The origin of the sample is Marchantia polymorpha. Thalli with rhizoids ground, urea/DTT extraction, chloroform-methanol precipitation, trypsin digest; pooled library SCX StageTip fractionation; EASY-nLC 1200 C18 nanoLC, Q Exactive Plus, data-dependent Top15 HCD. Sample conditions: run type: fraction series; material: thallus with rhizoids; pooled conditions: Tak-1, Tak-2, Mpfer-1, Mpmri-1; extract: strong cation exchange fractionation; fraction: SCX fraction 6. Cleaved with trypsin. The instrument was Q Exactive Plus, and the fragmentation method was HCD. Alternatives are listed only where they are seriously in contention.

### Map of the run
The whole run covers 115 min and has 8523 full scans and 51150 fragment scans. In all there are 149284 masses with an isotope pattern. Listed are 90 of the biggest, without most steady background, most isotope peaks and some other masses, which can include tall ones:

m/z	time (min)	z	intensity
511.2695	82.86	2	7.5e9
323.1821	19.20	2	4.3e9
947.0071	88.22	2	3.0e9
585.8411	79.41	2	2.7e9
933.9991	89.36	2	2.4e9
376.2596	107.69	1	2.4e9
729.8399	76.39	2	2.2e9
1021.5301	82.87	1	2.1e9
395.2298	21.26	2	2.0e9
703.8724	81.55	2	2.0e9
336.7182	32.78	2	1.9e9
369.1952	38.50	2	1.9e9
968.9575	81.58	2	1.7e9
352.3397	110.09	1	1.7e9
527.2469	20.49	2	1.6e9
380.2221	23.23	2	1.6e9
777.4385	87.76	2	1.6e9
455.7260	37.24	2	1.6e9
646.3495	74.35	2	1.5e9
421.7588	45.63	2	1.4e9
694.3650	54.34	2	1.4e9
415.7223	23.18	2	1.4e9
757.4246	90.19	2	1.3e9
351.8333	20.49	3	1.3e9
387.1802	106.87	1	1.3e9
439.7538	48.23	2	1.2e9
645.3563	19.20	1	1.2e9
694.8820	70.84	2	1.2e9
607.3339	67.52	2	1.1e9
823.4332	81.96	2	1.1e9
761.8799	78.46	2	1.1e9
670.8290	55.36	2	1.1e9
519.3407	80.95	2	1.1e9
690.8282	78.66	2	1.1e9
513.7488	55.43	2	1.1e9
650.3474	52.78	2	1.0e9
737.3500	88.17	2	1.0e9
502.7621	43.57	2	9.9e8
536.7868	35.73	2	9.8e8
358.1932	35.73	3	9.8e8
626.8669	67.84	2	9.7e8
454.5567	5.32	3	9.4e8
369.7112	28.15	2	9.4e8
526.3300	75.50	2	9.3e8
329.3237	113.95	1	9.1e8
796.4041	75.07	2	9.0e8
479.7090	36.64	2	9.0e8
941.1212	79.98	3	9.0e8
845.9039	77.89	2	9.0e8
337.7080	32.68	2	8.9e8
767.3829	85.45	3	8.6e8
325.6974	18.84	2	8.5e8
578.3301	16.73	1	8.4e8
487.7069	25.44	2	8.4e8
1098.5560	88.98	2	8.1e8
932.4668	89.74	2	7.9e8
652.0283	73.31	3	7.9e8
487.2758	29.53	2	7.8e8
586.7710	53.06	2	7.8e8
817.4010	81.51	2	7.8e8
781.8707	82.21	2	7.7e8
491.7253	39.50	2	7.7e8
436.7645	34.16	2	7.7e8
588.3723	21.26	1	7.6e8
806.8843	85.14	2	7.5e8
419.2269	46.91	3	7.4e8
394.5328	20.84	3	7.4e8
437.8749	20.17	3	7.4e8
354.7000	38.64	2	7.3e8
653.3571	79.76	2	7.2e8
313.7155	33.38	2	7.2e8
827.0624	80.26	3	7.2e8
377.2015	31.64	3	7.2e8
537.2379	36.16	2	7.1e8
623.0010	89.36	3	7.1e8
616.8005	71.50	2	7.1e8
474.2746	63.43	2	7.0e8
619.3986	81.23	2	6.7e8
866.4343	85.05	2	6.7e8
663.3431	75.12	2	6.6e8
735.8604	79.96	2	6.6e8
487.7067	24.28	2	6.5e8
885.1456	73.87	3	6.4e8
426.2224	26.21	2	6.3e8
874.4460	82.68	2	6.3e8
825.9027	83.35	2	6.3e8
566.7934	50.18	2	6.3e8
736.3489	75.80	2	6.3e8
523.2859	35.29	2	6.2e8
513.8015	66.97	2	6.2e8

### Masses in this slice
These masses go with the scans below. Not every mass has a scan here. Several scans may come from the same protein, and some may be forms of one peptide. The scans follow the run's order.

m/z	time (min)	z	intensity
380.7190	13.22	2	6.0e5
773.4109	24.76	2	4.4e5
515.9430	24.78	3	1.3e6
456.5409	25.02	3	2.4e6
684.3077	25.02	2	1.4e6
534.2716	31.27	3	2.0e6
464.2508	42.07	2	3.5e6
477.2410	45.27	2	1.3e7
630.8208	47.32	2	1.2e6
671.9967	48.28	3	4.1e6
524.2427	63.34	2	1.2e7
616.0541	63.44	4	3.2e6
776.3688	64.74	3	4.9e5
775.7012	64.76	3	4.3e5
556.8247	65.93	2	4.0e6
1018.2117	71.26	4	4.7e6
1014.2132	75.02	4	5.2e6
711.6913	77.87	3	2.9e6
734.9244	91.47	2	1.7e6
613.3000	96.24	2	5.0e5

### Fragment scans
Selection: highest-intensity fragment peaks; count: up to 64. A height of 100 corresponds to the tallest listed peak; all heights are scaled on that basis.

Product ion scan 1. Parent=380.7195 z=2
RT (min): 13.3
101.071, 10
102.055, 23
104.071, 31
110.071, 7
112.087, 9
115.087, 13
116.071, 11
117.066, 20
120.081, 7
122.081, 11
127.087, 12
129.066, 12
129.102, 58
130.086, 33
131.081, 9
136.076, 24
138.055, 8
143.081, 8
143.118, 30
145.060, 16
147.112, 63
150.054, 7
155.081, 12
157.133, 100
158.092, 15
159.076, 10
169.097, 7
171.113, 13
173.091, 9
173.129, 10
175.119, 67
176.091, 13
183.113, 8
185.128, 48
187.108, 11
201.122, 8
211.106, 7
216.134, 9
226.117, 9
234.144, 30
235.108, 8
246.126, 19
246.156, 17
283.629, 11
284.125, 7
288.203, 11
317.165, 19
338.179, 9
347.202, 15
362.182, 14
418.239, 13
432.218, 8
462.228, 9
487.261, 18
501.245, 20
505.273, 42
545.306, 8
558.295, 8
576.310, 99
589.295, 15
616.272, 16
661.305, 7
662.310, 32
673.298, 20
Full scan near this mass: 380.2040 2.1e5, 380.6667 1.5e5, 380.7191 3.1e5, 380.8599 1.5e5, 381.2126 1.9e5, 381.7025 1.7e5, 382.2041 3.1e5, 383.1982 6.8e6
ID: ALASAATR, high, 85%; or anything else, very low, 15%
Protein: Bromo domain-containing protein (MARPO_0028s0109, A0A2R6X9P5)
Peak labels: 175.119 (y1); 347.202 (y3); 418.239 (y4); 505.273 (y5); 576.310 (y6); 185.128 (b2); 158.092 (y1-NH3); 487.261 (y5-H2O); 558.295 (y6-H2O); 157.133 (a2); 112.087 (immonium R-NH3)

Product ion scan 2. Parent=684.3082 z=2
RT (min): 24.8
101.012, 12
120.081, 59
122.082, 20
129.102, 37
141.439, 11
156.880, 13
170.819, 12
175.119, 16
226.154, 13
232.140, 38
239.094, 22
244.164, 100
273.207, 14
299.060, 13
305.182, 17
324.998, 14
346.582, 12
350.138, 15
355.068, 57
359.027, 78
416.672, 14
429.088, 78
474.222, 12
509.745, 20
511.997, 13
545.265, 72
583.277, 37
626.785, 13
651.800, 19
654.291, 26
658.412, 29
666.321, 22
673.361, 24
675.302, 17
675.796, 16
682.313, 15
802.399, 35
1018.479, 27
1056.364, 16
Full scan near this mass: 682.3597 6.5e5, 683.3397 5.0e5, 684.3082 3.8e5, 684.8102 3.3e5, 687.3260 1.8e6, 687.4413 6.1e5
ID: DSFSEEKPSEGR, very high, 99%
Protein: Uncharacterized protein (Mp_1g03150, A0AAF6AKZ8)
Peak labels: 175.119 (y1); 232.140 (y2); 545.265 (y5); 673.361 (y6); 802.399 (y7); 1018.479 (y9); 509.745 (y9^2+); 583.277 (y10^2+); 626.785 (y11^2+); 350.138 (b3); 675.302 (p-H2O^2+); 675.796 (p-NH3^2+); 474.222 (internal-SEEK); 120.081 (immonium F)

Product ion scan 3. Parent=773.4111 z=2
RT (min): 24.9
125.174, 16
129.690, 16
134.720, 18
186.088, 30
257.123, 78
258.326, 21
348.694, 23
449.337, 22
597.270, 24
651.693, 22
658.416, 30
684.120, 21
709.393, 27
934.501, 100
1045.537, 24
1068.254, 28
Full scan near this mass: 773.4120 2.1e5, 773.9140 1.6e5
ID: ANAVQQPQPAVHASK, high, 90%
Protein: Anaphase-promoting complex subunit 4 WD40 domain-containing protein (Mp_3g11810, A0AAF6AZU2)
Peak labels: 709.393 (y7); 934.501 (y9); 186.088 (b2); 257.123 (b3); 1045.537 (y10-NH3)

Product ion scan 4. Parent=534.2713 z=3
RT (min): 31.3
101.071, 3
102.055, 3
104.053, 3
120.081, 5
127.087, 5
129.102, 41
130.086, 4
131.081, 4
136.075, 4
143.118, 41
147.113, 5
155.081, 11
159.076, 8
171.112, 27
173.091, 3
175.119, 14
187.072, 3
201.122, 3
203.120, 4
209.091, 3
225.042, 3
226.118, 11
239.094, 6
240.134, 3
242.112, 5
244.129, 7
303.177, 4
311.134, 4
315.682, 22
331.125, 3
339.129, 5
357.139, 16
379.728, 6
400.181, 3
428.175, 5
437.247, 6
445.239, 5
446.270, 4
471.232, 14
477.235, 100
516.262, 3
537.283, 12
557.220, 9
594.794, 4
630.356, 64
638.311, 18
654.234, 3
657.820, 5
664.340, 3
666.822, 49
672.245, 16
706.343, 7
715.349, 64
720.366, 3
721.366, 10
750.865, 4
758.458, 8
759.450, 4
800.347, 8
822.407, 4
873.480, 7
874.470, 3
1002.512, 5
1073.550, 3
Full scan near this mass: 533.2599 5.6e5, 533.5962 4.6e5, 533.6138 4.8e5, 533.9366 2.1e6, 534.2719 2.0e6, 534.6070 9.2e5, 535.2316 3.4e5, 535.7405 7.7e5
ID: VAPGSDAEDKPSSALR selected as M+1, very high, 99%
Protein: non-specific serine/threonine protein kinase (AXG93_684s1440, A0A176W792)
Peak labels: 175.119 (y1); 446.270 (y4); 630.356 (y6); 315.682 (y6^2+); 758.458 (y7); 379.728 (y7^2+); 873.480 (y8); 437.247 (y8^2+); 1002.512 (y9); 1073.550 (y10); 537.283 (y10^2+); 594.794 (y11^2+); 638.311 (y12^2+); 666.822 (y13^2+); 715.349 (y14^2+); 477.235 (y14^3+); 750.865 (y15^2+); 171.112 (b2); 657.820 (y13-H2O^2+); 706.343 (y14-H2O^2+); 143.118 (a2); 127.087 (internal-PG-CO); 131.081 (internal-SA-CO); 155.081 (internal-PG); 159.076 (internal-SA); 187.072 (internal-DA); 226.118 (internal-APG); 242.112 (internal-PGS); 244.129 (internal-DK); 331.125 (internal-GSDA); 357.139 (internal-PGSD); 428.175 (internal-PGSDA); 557.220 (internal-PGSDAE); 102.055 (immonium E)

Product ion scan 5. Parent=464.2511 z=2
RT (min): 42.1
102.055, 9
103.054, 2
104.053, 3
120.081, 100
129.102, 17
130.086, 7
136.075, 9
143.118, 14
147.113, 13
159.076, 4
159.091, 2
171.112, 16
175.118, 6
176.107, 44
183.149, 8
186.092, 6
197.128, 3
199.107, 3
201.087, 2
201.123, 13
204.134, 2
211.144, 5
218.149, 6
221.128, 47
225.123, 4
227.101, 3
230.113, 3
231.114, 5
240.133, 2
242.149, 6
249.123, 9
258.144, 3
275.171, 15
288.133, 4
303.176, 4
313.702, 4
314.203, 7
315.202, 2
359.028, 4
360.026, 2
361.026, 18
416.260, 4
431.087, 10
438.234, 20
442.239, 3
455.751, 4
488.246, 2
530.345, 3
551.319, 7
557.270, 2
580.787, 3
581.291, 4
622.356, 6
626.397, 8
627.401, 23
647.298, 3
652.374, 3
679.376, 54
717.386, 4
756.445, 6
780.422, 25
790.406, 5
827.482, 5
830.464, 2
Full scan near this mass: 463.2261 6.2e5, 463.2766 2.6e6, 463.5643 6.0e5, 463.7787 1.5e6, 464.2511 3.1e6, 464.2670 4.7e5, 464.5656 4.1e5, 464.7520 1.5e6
ID: FTGAIYGAK, very high, 99%
Protein: Uncharacterized protein (Mp_1g03150, A0AAF6AKZ8)
Peak labels: 147.113 (y1); 218.149 (y2); 275.171 (y3); 438.234 (y4); 551.319 (y5); 622.356 (y6); 679.376 (y7); 780.422 (y8); 249.123 (b2); 129.102 (y1-H2O); 130.086 (y1-NH3); 201.123 (y2-NH3); 258.144 (y3-NH3); 231.114 (b2-H2O); 288.133 (b3-H2O); 221.128 (a2); 159.076 (internal-TG); 230.113 (internal-TGA); 242.149 (internal-GAI); 120.081 (immonium F); 136.075 (immonium Y)

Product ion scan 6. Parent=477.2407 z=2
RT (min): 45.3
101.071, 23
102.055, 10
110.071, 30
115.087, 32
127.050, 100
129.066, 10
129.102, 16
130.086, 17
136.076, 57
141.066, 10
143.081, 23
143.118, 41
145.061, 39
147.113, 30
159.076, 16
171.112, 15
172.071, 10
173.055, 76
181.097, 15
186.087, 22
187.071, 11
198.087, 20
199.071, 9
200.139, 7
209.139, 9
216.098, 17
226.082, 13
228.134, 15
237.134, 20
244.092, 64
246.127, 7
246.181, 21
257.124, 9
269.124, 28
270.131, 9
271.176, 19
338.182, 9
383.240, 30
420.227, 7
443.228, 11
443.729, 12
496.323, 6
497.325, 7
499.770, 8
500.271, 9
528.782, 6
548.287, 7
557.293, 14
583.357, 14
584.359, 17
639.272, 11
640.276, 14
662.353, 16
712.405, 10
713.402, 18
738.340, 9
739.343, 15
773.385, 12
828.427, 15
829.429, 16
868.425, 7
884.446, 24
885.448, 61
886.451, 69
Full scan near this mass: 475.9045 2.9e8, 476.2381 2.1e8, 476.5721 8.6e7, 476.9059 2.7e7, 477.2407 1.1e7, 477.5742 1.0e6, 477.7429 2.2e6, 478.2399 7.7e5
ID: YQELC(cam)LK, high, 90%
Protein: PCI domain-containing protein (AXG93_3472s1100, A0A176WPN3)
Peak labels: 147.113 (y1); 420.227 (y3); 662.353 (y5); 129.102 (y1-H2O); 130.086 (y1-NH3); 773.385 (y6-NH3); 101.071 (immonium Q); 102.055 (immonium E); 136.076 (immonium Y)
Another precursor seems to contribute: GDAAGGLGDESLHVK (3+), giving 173.055 (b2); 244.092 (b3); 246.181 (y2); 383.240 (y3); 496.323 (y4); 583.357 (y5); 884.446 (y8)

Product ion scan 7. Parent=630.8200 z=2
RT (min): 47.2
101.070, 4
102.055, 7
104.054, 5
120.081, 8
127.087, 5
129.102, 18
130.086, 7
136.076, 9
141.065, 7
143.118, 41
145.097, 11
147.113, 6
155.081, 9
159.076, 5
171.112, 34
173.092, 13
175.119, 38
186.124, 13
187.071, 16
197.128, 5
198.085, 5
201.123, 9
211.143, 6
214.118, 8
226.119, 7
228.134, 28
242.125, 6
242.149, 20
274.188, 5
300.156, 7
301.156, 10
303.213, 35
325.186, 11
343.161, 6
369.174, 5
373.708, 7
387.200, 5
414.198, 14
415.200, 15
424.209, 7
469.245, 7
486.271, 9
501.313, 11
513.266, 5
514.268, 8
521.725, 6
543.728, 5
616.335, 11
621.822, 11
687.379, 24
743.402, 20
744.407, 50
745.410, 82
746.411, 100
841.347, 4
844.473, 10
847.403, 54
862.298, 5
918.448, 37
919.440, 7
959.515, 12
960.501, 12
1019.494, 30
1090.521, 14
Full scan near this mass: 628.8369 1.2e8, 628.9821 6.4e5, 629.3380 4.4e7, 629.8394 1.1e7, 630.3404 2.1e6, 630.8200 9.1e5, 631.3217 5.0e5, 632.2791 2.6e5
ID: GLATAC(cam)ADQVVR, very high, 99%
Protein: Anaphase-promoting complex subunit 4 WD40 domain-containing protein (Mp_3g11810, A0AAF6AZU2)
Peak labels: 175.119 (y1); 274.188 (y2); 501.313 (y4); 616.335 (y5); 687.379 (y6); 847.403 (y7); 424.209 (y7^2+); 918.448 (y8); 1019.494 (y9); 1090.521 (y10); 171.112 (b2); 242.149 (b3); 415.200 (y7-H2O^2+); 325.186 (b4-H2O); 143.118 (a2); 621.822 (p-H2O^2+); 343.161 (internal-DQV); 414.198 (internal-ADQV); 101.070 (immonium Q)

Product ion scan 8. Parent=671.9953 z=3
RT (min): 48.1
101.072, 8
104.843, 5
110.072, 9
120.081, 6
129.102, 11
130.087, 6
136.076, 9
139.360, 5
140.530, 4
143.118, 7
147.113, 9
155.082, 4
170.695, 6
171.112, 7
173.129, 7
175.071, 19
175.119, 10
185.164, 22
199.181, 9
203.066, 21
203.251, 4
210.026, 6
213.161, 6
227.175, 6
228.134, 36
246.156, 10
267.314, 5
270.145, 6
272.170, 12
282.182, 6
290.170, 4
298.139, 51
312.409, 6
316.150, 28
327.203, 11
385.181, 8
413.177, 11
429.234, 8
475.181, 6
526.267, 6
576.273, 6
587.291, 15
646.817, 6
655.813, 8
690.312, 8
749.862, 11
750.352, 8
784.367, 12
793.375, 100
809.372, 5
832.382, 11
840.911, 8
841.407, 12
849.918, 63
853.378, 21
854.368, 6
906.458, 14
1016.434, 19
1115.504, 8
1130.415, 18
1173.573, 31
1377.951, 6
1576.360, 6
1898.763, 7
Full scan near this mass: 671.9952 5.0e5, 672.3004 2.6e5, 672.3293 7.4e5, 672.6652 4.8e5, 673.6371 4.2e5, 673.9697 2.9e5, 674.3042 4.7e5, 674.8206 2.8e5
ID: DSLLSSTHPGDDDKALSQK, high, 90%
Protein: Uncharacterized protein (Mp_1g03150, A0AAF6AKZ8)
Peak labels: 147.113 (y1); 1173.573 (y11); 587.291 (y11^2+); 655.813 (y12^2+); 749.862 (y14^2+); 793.375 (y15^2+); 849.918 (y16^2+); 906.458 (y17^2+); 203.066 (b2); 316.150 (b3); 429.234 (b4); 841.407 (b8); 129.102 (y1-H2O); 130.087 (y1-NH3); 646.817 (y12-H2O^2+); 784.367 (y15-H2O^2+); 840.911 (y16-H2O^2+); 298.139 (b3-H2O); 175.071 (a2); 155.082 (internal-PG); 199.181 (internal-LL-CO); 227.175 (internal-LL); 413.177 (internal-SSTH); 101.072 (immonium Q); 110.072 (immonium H)

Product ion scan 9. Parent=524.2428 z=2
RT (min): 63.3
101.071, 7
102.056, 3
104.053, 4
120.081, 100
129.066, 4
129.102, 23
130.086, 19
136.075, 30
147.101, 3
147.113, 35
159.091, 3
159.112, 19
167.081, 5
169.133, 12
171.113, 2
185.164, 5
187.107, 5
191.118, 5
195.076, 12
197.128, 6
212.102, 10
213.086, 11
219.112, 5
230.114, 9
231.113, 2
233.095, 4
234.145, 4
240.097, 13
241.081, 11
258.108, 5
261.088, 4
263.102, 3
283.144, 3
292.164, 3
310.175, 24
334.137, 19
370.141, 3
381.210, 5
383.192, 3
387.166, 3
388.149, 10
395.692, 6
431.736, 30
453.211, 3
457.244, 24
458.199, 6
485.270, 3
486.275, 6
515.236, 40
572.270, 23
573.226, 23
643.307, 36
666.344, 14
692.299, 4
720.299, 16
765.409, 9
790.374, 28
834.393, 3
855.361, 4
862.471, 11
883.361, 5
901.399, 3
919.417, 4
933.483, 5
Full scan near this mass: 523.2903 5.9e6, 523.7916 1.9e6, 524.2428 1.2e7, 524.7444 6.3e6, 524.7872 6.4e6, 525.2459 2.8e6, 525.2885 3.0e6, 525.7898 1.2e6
ID: QEFADFYK, very high, 99%
Protein: PCI domain-containing protein (AXG93_3472s1100, A0A176WPN3)
Peak labels: 147.113 (y1); 310.175 (y2); 457.244 (y3); 572.270 (y4); 643.307 (y5); 790.374 (y6); 395.692 (y6^2+); 919.417 (y7); 258.108 (b2); 129.102 (y1-H2O); 130.086 (y1-NH3); 292.164 (y2-H2O); 901.399 (y7-H2O); 240.097 (b2-H2O); 241.081 (b2-NH3); 387.166 (b3-H2O); 388.149 (b3-NH3); 458.199 (b4-H2O); 573.226 (b5-H2O); 720.299 (b6-H2O); 883.361 (b7-H2O); 101.071 (a1); 230.114 (a2); 515.236 (p-H2O^2+); 191.118 (internal-FA-CO); 219.112 (internal-FA); 263.102 (internal-DF); 334.137 (internal-FAD); 102.056 (immonium E); 120.081 (immonium F); 136.075 (immonium Y)
Another precursor seems to contribute: SVPVDAVFSK (2+), giving 187.107 (b2); 234.145 (y2); 381.210 (y3); 666.344 (y6); 765.409 (y7); 862.471 (y8)

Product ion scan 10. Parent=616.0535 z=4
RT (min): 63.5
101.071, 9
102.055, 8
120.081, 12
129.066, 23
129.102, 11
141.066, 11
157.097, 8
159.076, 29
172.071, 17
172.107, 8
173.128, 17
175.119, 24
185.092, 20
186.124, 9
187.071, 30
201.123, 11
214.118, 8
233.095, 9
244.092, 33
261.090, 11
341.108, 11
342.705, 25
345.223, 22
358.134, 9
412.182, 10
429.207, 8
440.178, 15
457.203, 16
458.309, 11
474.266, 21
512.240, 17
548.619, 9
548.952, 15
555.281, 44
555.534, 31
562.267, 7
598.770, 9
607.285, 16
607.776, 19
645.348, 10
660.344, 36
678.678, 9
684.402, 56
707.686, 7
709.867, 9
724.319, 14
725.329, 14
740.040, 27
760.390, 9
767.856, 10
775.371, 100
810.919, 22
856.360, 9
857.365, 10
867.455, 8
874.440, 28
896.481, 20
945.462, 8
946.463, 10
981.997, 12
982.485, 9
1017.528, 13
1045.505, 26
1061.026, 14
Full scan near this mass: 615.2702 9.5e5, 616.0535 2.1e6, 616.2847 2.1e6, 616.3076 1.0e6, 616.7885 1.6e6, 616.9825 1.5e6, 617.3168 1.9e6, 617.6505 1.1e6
ID: AGDPSANDLTTEHQKPDPEGLLR, very high, 99%
Protein: Uncharacterized protein (Mp_1g03150, A0AAF6AKZ8)
Peak labels: 175.119 (y1); 458.309 (y4); 684.402 (y6); 342.705 (y6^2+); 896.481 (y8); 645.348 (y11^2+); 709.867 (y12^2+); 760.390 (y13^2+); 810.919 (y14^2+); 867.455 (y15^2+); 981.997 (y17^2+); 678.678 (y18^3+); 1061.026 (y19^2+); 707.686 (y19^3+); 740.040 (y20^3+); 555.281 (y20^4+); 129.066 (b2); 244.092 (b3); 725.329 (b21^3+); 101.071 (a2); 102.055 (immonium E); 555.534 (y20^4+ iso1)
Another precursor seems to contribute: GEGNVDWEGLR (2+), giving 187.071 (b2); 345.223 (y3); 358.134 (b4); 457.203 (b5); 474.266 (y4); 660.344 (y5); 775.371 (y6); 874.440 (y7); 1045.505 (y9)

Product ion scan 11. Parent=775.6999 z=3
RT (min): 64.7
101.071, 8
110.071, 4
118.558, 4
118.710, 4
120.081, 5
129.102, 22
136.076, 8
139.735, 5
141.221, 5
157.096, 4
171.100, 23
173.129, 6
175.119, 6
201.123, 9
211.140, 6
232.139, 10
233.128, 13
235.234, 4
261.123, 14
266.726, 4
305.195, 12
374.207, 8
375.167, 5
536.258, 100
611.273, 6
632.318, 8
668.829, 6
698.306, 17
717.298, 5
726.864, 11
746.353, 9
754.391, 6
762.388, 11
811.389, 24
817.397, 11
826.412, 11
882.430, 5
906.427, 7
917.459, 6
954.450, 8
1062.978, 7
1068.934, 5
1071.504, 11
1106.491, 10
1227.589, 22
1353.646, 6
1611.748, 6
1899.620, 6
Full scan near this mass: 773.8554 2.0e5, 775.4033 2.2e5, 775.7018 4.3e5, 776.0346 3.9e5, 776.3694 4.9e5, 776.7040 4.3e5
ID: ISDDDQQAVQASLHANPAAMSR, very high, 99%
Protein: Dof-type domain-containing protein (AXG93_1989s1050, A0A176VQH9)
Peak labels: 175.119 (y1); 632.318 (y6); 746.353 (y7); 817.397 (y8); 954.450 (y9); 1353.646 (y13); 726.864 (y14^2+); 762.388 (y15^2+); 826.412 (y16^2+); 1062.978 (y20^2+); 1106.491 (y21^2+); 201.123 (b2); 668.829 (y13-NH3^2+); 173.129 (a2); 101.071 (immonium Q); 110.071 (immonium H)

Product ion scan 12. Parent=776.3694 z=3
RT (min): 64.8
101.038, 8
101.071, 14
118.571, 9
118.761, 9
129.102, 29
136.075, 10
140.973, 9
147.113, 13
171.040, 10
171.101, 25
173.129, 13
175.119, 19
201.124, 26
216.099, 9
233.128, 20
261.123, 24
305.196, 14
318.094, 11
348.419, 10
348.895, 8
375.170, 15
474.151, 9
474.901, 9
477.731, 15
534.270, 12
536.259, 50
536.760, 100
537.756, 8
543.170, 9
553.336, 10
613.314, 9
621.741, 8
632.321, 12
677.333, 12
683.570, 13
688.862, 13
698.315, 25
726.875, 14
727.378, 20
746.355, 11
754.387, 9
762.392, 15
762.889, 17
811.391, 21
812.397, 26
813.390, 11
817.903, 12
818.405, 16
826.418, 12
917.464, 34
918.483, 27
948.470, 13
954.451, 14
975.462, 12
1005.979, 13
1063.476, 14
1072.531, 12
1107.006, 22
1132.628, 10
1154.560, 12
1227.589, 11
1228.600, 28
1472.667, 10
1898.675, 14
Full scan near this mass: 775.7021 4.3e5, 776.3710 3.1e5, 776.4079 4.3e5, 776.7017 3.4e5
ID: ISDDDQQAVQASLHANPAAMSR selected as M+2, moderate, 80%; or ISDDDQ(deam)QAVQASLHANPAAMSR selected as M+1, very low, 15%
Protein: Dof-type domain-containing protein (AXG93_1989s1050, A0A176VQH9)
Peak labels under the best match: 175.119 (y1); 632.321 (y6); 746.355 (y7); 954.451 (y9); 477.731 (y9^2+); 534.270 (y10^2+); 1154.560 (y11); 613.314 (y12^2+); 677.333 (y13^2+); 726.875 (y14^2+); 762.392 (y15^2+); 826.418 (y16^2+); 201.124 (b2); 817.903 (y16-NH3^2+); 173.129 (a2); 101.071 (immonium Q); 727.378 (y14^2+ iso1); 762.889 (y15^2+ iso1); 818.405 (y16-NH3^2+ iso1)

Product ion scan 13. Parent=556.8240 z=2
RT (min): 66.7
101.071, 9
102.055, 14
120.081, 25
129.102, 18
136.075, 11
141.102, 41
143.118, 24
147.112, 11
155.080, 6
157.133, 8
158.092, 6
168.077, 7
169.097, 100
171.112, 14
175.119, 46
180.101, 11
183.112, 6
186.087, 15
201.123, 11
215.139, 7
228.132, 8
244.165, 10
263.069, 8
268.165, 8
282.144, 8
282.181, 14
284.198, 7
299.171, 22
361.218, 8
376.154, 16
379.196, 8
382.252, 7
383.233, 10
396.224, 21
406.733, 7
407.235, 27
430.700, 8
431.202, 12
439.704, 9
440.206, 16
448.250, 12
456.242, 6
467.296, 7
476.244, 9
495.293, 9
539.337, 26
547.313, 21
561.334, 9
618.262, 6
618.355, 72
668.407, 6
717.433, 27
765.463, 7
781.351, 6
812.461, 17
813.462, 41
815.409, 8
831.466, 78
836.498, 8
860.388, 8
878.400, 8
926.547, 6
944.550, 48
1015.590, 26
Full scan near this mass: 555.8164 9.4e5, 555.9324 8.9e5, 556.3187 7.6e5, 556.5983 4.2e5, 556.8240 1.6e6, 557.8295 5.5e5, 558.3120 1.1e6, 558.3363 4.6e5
ID: PAINVGLSVSR, high, 90%
Protein: ATP synthase subunit alpha, mitochondrial (ATPA, P26854)
Peak labels: 175.119 (y1); 361.218 (y3); 448.250 (y4); 561.334 (y5); 618.355 (y6); 831.466 (y8); 944.550 (y9); 1015.590 (y10); 169.097 (b2); 282.181 (b3); 396.224 (b4); 495.293 (b5); 158.092 (y1-NH3); 813.462 (y8-H2O); 407.235 (y8-H2O^2+); 926.547 (y9-H2O); 379.196 (b4-NH3); 141.102 (a2); 467.296 (a5); 143.118 (internal-GL-CO); 171.112 (internal-GL); 183.112 (internal-LS-H2O); 201.123 (internal-LS); 228.132 (internal-IN); 299.171 (internal-AIN)

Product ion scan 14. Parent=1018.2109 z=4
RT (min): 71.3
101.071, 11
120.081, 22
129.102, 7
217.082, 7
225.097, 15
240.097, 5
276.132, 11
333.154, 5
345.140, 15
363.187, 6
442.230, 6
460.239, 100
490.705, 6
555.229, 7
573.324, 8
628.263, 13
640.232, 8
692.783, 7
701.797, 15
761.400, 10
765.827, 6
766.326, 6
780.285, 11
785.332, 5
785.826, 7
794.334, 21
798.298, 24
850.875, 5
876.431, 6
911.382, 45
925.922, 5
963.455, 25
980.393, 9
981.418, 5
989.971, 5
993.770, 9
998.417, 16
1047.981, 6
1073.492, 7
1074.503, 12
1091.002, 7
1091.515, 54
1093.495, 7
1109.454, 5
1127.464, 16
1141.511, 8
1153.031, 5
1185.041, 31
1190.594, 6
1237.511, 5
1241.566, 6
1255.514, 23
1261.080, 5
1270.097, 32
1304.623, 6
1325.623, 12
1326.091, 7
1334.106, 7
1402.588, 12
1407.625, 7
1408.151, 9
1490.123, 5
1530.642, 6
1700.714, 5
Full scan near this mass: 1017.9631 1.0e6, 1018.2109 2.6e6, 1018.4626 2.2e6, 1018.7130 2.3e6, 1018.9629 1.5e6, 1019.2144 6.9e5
ID: SHGQDDSALSEQFQGLSTSDKPSSQM(ox)NVQSDSTLPSEK selected as M+1, high, 95%
Protein: Uncharacterized protein (Mp_1g03150, A0AAF6AKZ8)
Peak labels: 363.187 (y3); 460.239 (y4); 573.324 (y5); 761.400 (y7); 876.431 (y8); 963.455 (y9); 1091.515 (y10); 1190.594 (y11); 1304.623 (y12); 925.922 (y17^2+); 989.971 (y18^2+); 1091.002 (y20^2+); 1141.511 (y21^2+); 1185.041 (y22^2+); 1241.566 (y23^2+); 1270.097 (y24^2+); 1334.106 (y25^2+); 225.097 (b2); 640.232 (b6); 798.298 (b8); 911.382 (b9); 998.417 (b10); 1127.464 (b11); 1255.514 (b12); 628.263 (b12^2+); 1402.588 (b13); 701.797 (b13^2+); 1530.642 (b14); 765.827 (b14^2+); 794.334 (b15^2+); 850.875 (b16^2+); 129.102 (y1-H2O); 442.230 (y4-H2O); 1074.503 (y10-NH3); 1261.080 (y24-H2O^2+); 1325.623 (y25-NH3^2+); 780.285 (b8-H2O); 980.393 (b10-H2O); 490.705 (b10-H2O^2+); 1109.454 (b11-H2O); 555.229 (b11-H2O^2+); 1237.511 (b12-H2O); 692.783 (b13-H2O^2+); 785.332 (b15-H2O^2+); 785.826 (b15-NH3^2+); 217.082 (internal-SE); 276.132 (internal-QF); 333.154 (internal-FQG); 345.140 (internal-SEQ); 101.071 (immonium Q); 120.081 (immonium F); 766.326 (b14^2+ iso1)

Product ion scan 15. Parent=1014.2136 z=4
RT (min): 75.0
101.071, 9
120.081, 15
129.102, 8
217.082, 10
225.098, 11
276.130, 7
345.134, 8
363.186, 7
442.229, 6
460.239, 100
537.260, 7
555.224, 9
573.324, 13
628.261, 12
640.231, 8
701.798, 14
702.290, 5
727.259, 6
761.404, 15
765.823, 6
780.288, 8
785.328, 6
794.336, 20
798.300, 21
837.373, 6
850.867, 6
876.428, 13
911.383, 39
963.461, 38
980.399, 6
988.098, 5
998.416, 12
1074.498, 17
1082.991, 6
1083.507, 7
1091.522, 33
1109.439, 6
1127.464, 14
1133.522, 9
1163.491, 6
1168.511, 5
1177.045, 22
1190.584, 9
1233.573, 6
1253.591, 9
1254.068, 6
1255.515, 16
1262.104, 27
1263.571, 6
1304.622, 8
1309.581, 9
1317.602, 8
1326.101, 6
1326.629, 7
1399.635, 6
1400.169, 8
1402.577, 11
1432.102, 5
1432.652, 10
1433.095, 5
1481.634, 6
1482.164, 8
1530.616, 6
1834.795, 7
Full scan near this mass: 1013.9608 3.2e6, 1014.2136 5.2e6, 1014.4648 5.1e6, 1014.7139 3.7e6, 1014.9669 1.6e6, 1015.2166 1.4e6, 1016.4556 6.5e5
ID: SHGQDDSALSEQFQGLSTSDKPSSQMNVQSDSTLPSEK selected as M+1, very high, 99%
Protein: Uncharacterized protein (Mp_1g03150, A0AAF6AKZ8)
Peak labels: 363.186 (y3); 460.239 (y4); 573.324 (y5); 761.404 (y7); 876.428 (y8); 963.461 (y9); 1091.522 (y10); 1190.584 (y11); 1304.622 (y12); 1082.991 (y20^2+); 1133.522 (y21^2+); 1177.045 (y22^2+); 1233.573 (y23^2+); 1262.104 (y24^2+); 1326.101 (y25^2+); 1399.635 (y26^2+); 225.098 (b2); 640.231 (b6); 727.259 (b7); 798.300 (b8); 911.383 (b9); 998.416 (b10); 1127.464 (b11); 1255.515 (b12); 628.261 (b12^2+); 1402.577 (b13); 701.798 (b13^2+); 1530.616 (b14); 765.823 (b14^2+); 794.336 (b15^2+); 850.867 (b16^2+); 1309.581 (b25^2+); 1432.102 (b27^2+); 1481.634 (b28^2+); 988.098 (b28^3+); 129.102 (y1-H2O); 442.229 (y4-H2O); 1074.498 (y10-NH3); 537.260 (y10-H2O^2+); 1168.511 (y22-NH3^2+); 1253.591 (y24-NH3^2+); 1317.602 (y25-NH3^2+); 780.288 (b8-H2O); 980.399 (b10-H2O); 1109.439 (b11-H2O); 555.224 (b11-H2O^2+); 785.328 (b15-H2O^2+); 217.082 (internal-SE); 101.071 (immonium Q); 120.081 (immonium F)

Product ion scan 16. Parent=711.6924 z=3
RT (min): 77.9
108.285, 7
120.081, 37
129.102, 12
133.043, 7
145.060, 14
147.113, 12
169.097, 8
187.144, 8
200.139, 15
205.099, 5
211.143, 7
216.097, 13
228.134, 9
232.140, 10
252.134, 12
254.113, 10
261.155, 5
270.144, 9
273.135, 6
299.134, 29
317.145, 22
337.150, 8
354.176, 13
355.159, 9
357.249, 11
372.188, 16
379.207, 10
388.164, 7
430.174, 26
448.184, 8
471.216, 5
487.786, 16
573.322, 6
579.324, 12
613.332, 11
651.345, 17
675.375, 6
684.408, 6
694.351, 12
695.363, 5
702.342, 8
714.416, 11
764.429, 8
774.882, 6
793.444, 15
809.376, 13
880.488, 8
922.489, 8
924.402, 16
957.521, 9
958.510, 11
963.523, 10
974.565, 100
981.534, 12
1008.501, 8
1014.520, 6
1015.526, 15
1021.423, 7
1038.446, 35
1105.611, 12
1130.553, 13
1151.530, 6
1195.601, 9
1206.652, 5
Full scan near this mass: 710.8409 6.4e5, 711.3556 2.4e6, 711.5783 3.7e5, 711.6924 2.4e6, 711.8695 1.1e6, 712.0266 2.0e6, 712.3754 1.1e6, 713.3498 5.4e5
ID: KLDAGQVPATINDDDSLFGR selected as M+1, very high, 99%
Protein: Uncharacterized protein (Mp_1g03150, A0AAF6AKZ8)
Peak labels: 232.140 (y2); 379.207 (y3); 579.324 (y5); 694.351 (y6); 809.376 (y7); 924.402 (y8); 1038.446 (y9); 1151.530 (y10); 613.332 (b6); 880.488 (b9); 981.534 (b10); 1021.423 (y9-NH3); 963.523 (b10-H2O); 252.134 (internal-PAT-H2O); 270.144 (internal-PAT); 120.081 (immonium F)

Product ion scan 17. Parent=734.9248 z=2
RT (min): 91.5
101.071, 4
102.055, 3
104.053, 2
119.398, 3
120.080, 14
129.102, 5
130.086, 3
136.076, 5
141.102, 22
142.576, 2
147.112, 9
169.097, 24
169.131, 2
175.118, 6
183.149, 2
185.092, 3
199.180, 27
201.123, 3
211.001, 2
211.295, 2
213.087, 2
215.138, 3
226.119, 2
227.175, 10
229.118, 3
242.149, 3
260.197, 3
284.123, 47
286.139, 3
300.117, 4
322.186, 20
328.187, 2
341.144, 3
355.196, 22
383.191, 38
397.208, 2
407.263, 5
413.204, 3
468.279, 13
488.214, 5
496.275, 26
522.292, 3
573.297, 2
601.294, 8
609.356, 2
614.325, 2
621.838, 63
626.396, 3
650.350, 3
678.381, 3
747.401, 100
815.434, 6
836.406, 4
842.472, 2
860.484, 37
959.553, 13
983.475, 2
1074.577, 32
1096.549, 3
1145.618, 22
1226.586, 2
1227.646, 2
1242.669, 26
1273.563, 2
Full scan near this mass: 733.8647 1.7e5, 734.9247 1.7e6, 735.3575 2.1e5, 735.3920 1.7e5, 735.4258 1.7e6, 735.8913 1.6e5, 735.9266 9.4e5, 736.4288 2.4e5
ID: LLPADVLPQDFLK, very high, 99%
Protein: Amine oxidase domain-containing protein (Mp_1g11840, A0AAF6AP56)
Peak labels: 147.112 (y1); 260.197 (y2); 407.263 (y3); 522.292 (y4); 650.350 (y5); 747.401 (y6); 860.484 (y7); 959.553 (y8); 1074.577 (y9); 1145.618 (y10); 1242.669 (y11); 621.838 (y11^2+); 678.381 (y12^2+); 227.175 (b2); 609.356 (b6); 129.102 (y1-H2O); 130.086 (y1-NH3); 842.472 (y7-H2O); 199.180 (a2); 141.102 (internal-PA-CO); 169.097 (internal-PA); 226.119 (internal-PQ); 284.123 (internal-PAD); 286.139 (internal-ADV); 328.187 (internal-DVL); 341.144 (internal-PQD); 383.191 (internal-PADV); 397.208 (internal-LPAD); 488.214 (internal-PQDF); 496.275 (internal-PADVL); 601.294 (internal-PQDFL); 101.071 (immonium Q); 120.080 (immonium F)

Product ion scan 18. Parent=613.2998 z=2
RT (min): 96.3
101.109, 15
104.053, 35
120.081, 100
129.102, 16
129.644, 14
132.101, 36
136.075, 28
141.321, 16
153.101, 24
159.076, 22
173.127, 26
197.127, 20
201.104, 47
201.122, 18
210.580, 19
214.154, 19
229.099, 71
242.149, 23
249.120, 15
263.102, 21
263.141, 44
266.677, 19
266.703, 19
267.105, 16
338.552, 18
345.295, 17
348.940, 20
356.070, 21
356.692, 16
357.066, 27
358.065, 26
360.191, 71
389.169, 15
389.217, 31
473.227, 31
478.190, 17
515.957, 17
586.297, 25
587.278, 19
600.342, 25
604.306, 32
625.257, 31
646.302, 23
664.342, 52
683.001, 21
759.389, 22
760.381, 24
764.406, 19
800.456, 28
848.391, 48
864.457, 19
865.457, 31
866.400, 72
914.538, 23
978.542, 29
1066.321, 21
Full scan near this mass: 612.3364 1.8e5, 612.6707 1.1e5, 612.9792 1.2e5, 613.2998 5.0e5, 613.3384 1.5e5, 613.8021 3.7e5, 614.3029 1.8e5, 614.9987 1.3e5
ID: QLFTNFDPML, very high, 99%
Protein: C3H1-type domain-containing protein (Mp_7g14310, A0AAF6BZH8)
Peak labels: 132.101 (y1); 263.141 (y2); 360.191 (y3); 242.149 (b2); 389.217 (b3); 604.306 (b5); 866.400 (b7); 586.297 (b5-H2O); 587.278 (b5-NH3); 848.391 (b7-H2O); 214.154 (a2); 478.190 (internal-TNFD); 104.053 (immonium M); 120.081 (immonium F)
Another precursor seems to contribute: TGVTATDLVLTVTQM(ox)LR (3+), giving 159.076 (b2); 646.302 (b7); 664.342 (y5); 759.389 (b8); 864.457 (y7)

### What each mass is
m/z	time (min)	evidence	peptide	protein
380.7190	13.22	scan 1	ALASAATR	Bromo domain-containing protein (A0A2R6X9P5)
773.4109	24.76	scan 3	ANAVQQPQPAVHASK	Anaphase-promoting complex subunit 4 WD40 domain-containing protein (A0AAF6AZU2)
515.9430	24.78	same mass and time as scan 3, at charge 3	ANAVQQPQPAVHASK	Anaphase-promoting complex subunit 4 WD40 domain-containing protein (A0AAF6AZU2)
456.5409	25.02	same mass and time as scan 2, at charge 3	DSFSEEKPSEGR	Uncharacterized protein (A0AAF6AKZ8)
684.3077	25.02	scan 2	DSFSEEKPSEGR	Uncharacterized protein (A0AAF6AKZ8)
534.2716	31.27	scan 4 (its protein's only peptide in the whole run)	VAPGSDAEDKPSSALR selected as M+1	non-specific serine/threonine protein kinase (A0A176W792) (rests on one peptide)
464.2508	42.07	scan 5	FTGAIYGAK	Uncharacterized protein (A0AAF6AKZ8)
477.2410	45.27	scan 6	YQELC(cam)LK	PCI domain-containing protein (A0A176WPN3)
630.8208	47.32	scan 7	GLATAC(cam)ADQVVR	Anaphase-promoting complex subunit 4 WD40 domain-containing protein (A0AAF6AZU2)
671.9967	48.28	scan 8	DSLLSSTHPGDDDKALSQK	Uncharacterized protein (A0AAF6AKZ8)
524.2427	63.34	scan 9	QEFADFYK	PCI domain-containing protein (A0A176WPN3)
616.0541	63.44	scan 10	AGDPSANDLTTEHQKPDPEGLLR	Uncharacterized protein (A0AAF6AKZ8)
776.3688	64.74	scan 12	ISDDDQQAVQASLHANPAAMSR selected as M+2 (uncertain)	Dof-type domain-containing protein (A0A176VQH9)
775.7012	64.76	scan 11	ISDDDQQAVQASLHANPAAMSR	Dof-type domain-containing protein (A0A176VQH9)
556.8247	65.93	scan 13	PAINVGLSVSR	ATPA
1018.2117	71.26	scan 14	SHGQDDSALSEQFQGLSTSDKPSSQM(ox)NVQSDSTLPSEK selected as M+1	Uncharacterized protein (A0AAF6AKZ8)
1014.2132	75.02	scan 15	SHGQDDSALSEQFQGLSTSDKPSSQMNVQSDSTLPSEK selected as M+1	Uncharacterized protein (A0AAF6AKZ8)
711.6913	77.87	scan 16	KLDAGQVPATINDDDSLFGR selected as M+1	Uncharacterized protein (A0AAF6AKZ8)
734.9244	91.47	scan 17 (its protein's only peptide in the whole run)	LLPADVLPQDFLK	Amine oxidase domain-containing protein (A0AAF6AP56) (rests on one peptide)
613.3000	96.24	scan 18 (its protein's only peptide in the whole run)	QLFTNFDPML	C3H1-type domain-containing protein (A0AAF6BZH8) (rests on one peptide)

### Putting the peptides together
- Scans 2, 5, 8, 10, 14, 15 and 16: 6 peptides of Uncharacterized protein (Mp_1g03150, A0AAF6AKZ8). These scans cover residues 96-115, 139-176, 194-205, 214-236 and 332-359 of its 474 residues.
- Scans 3 and 7: 2 peptides of Anaphase-promoting complex subunit 4 WD40 domain-containing protein (Mp_3g11810, A0AAF6AZU2). These scans cover residues 53-67 and 114-125 of its 447 residues.
- Scans 6 and 9: 2 peptides of PCI domain-containing protein (AXG93_3472s1100, A0A176WPN3). These scans cover residues 187-194 and 268-274 of its 401 residues.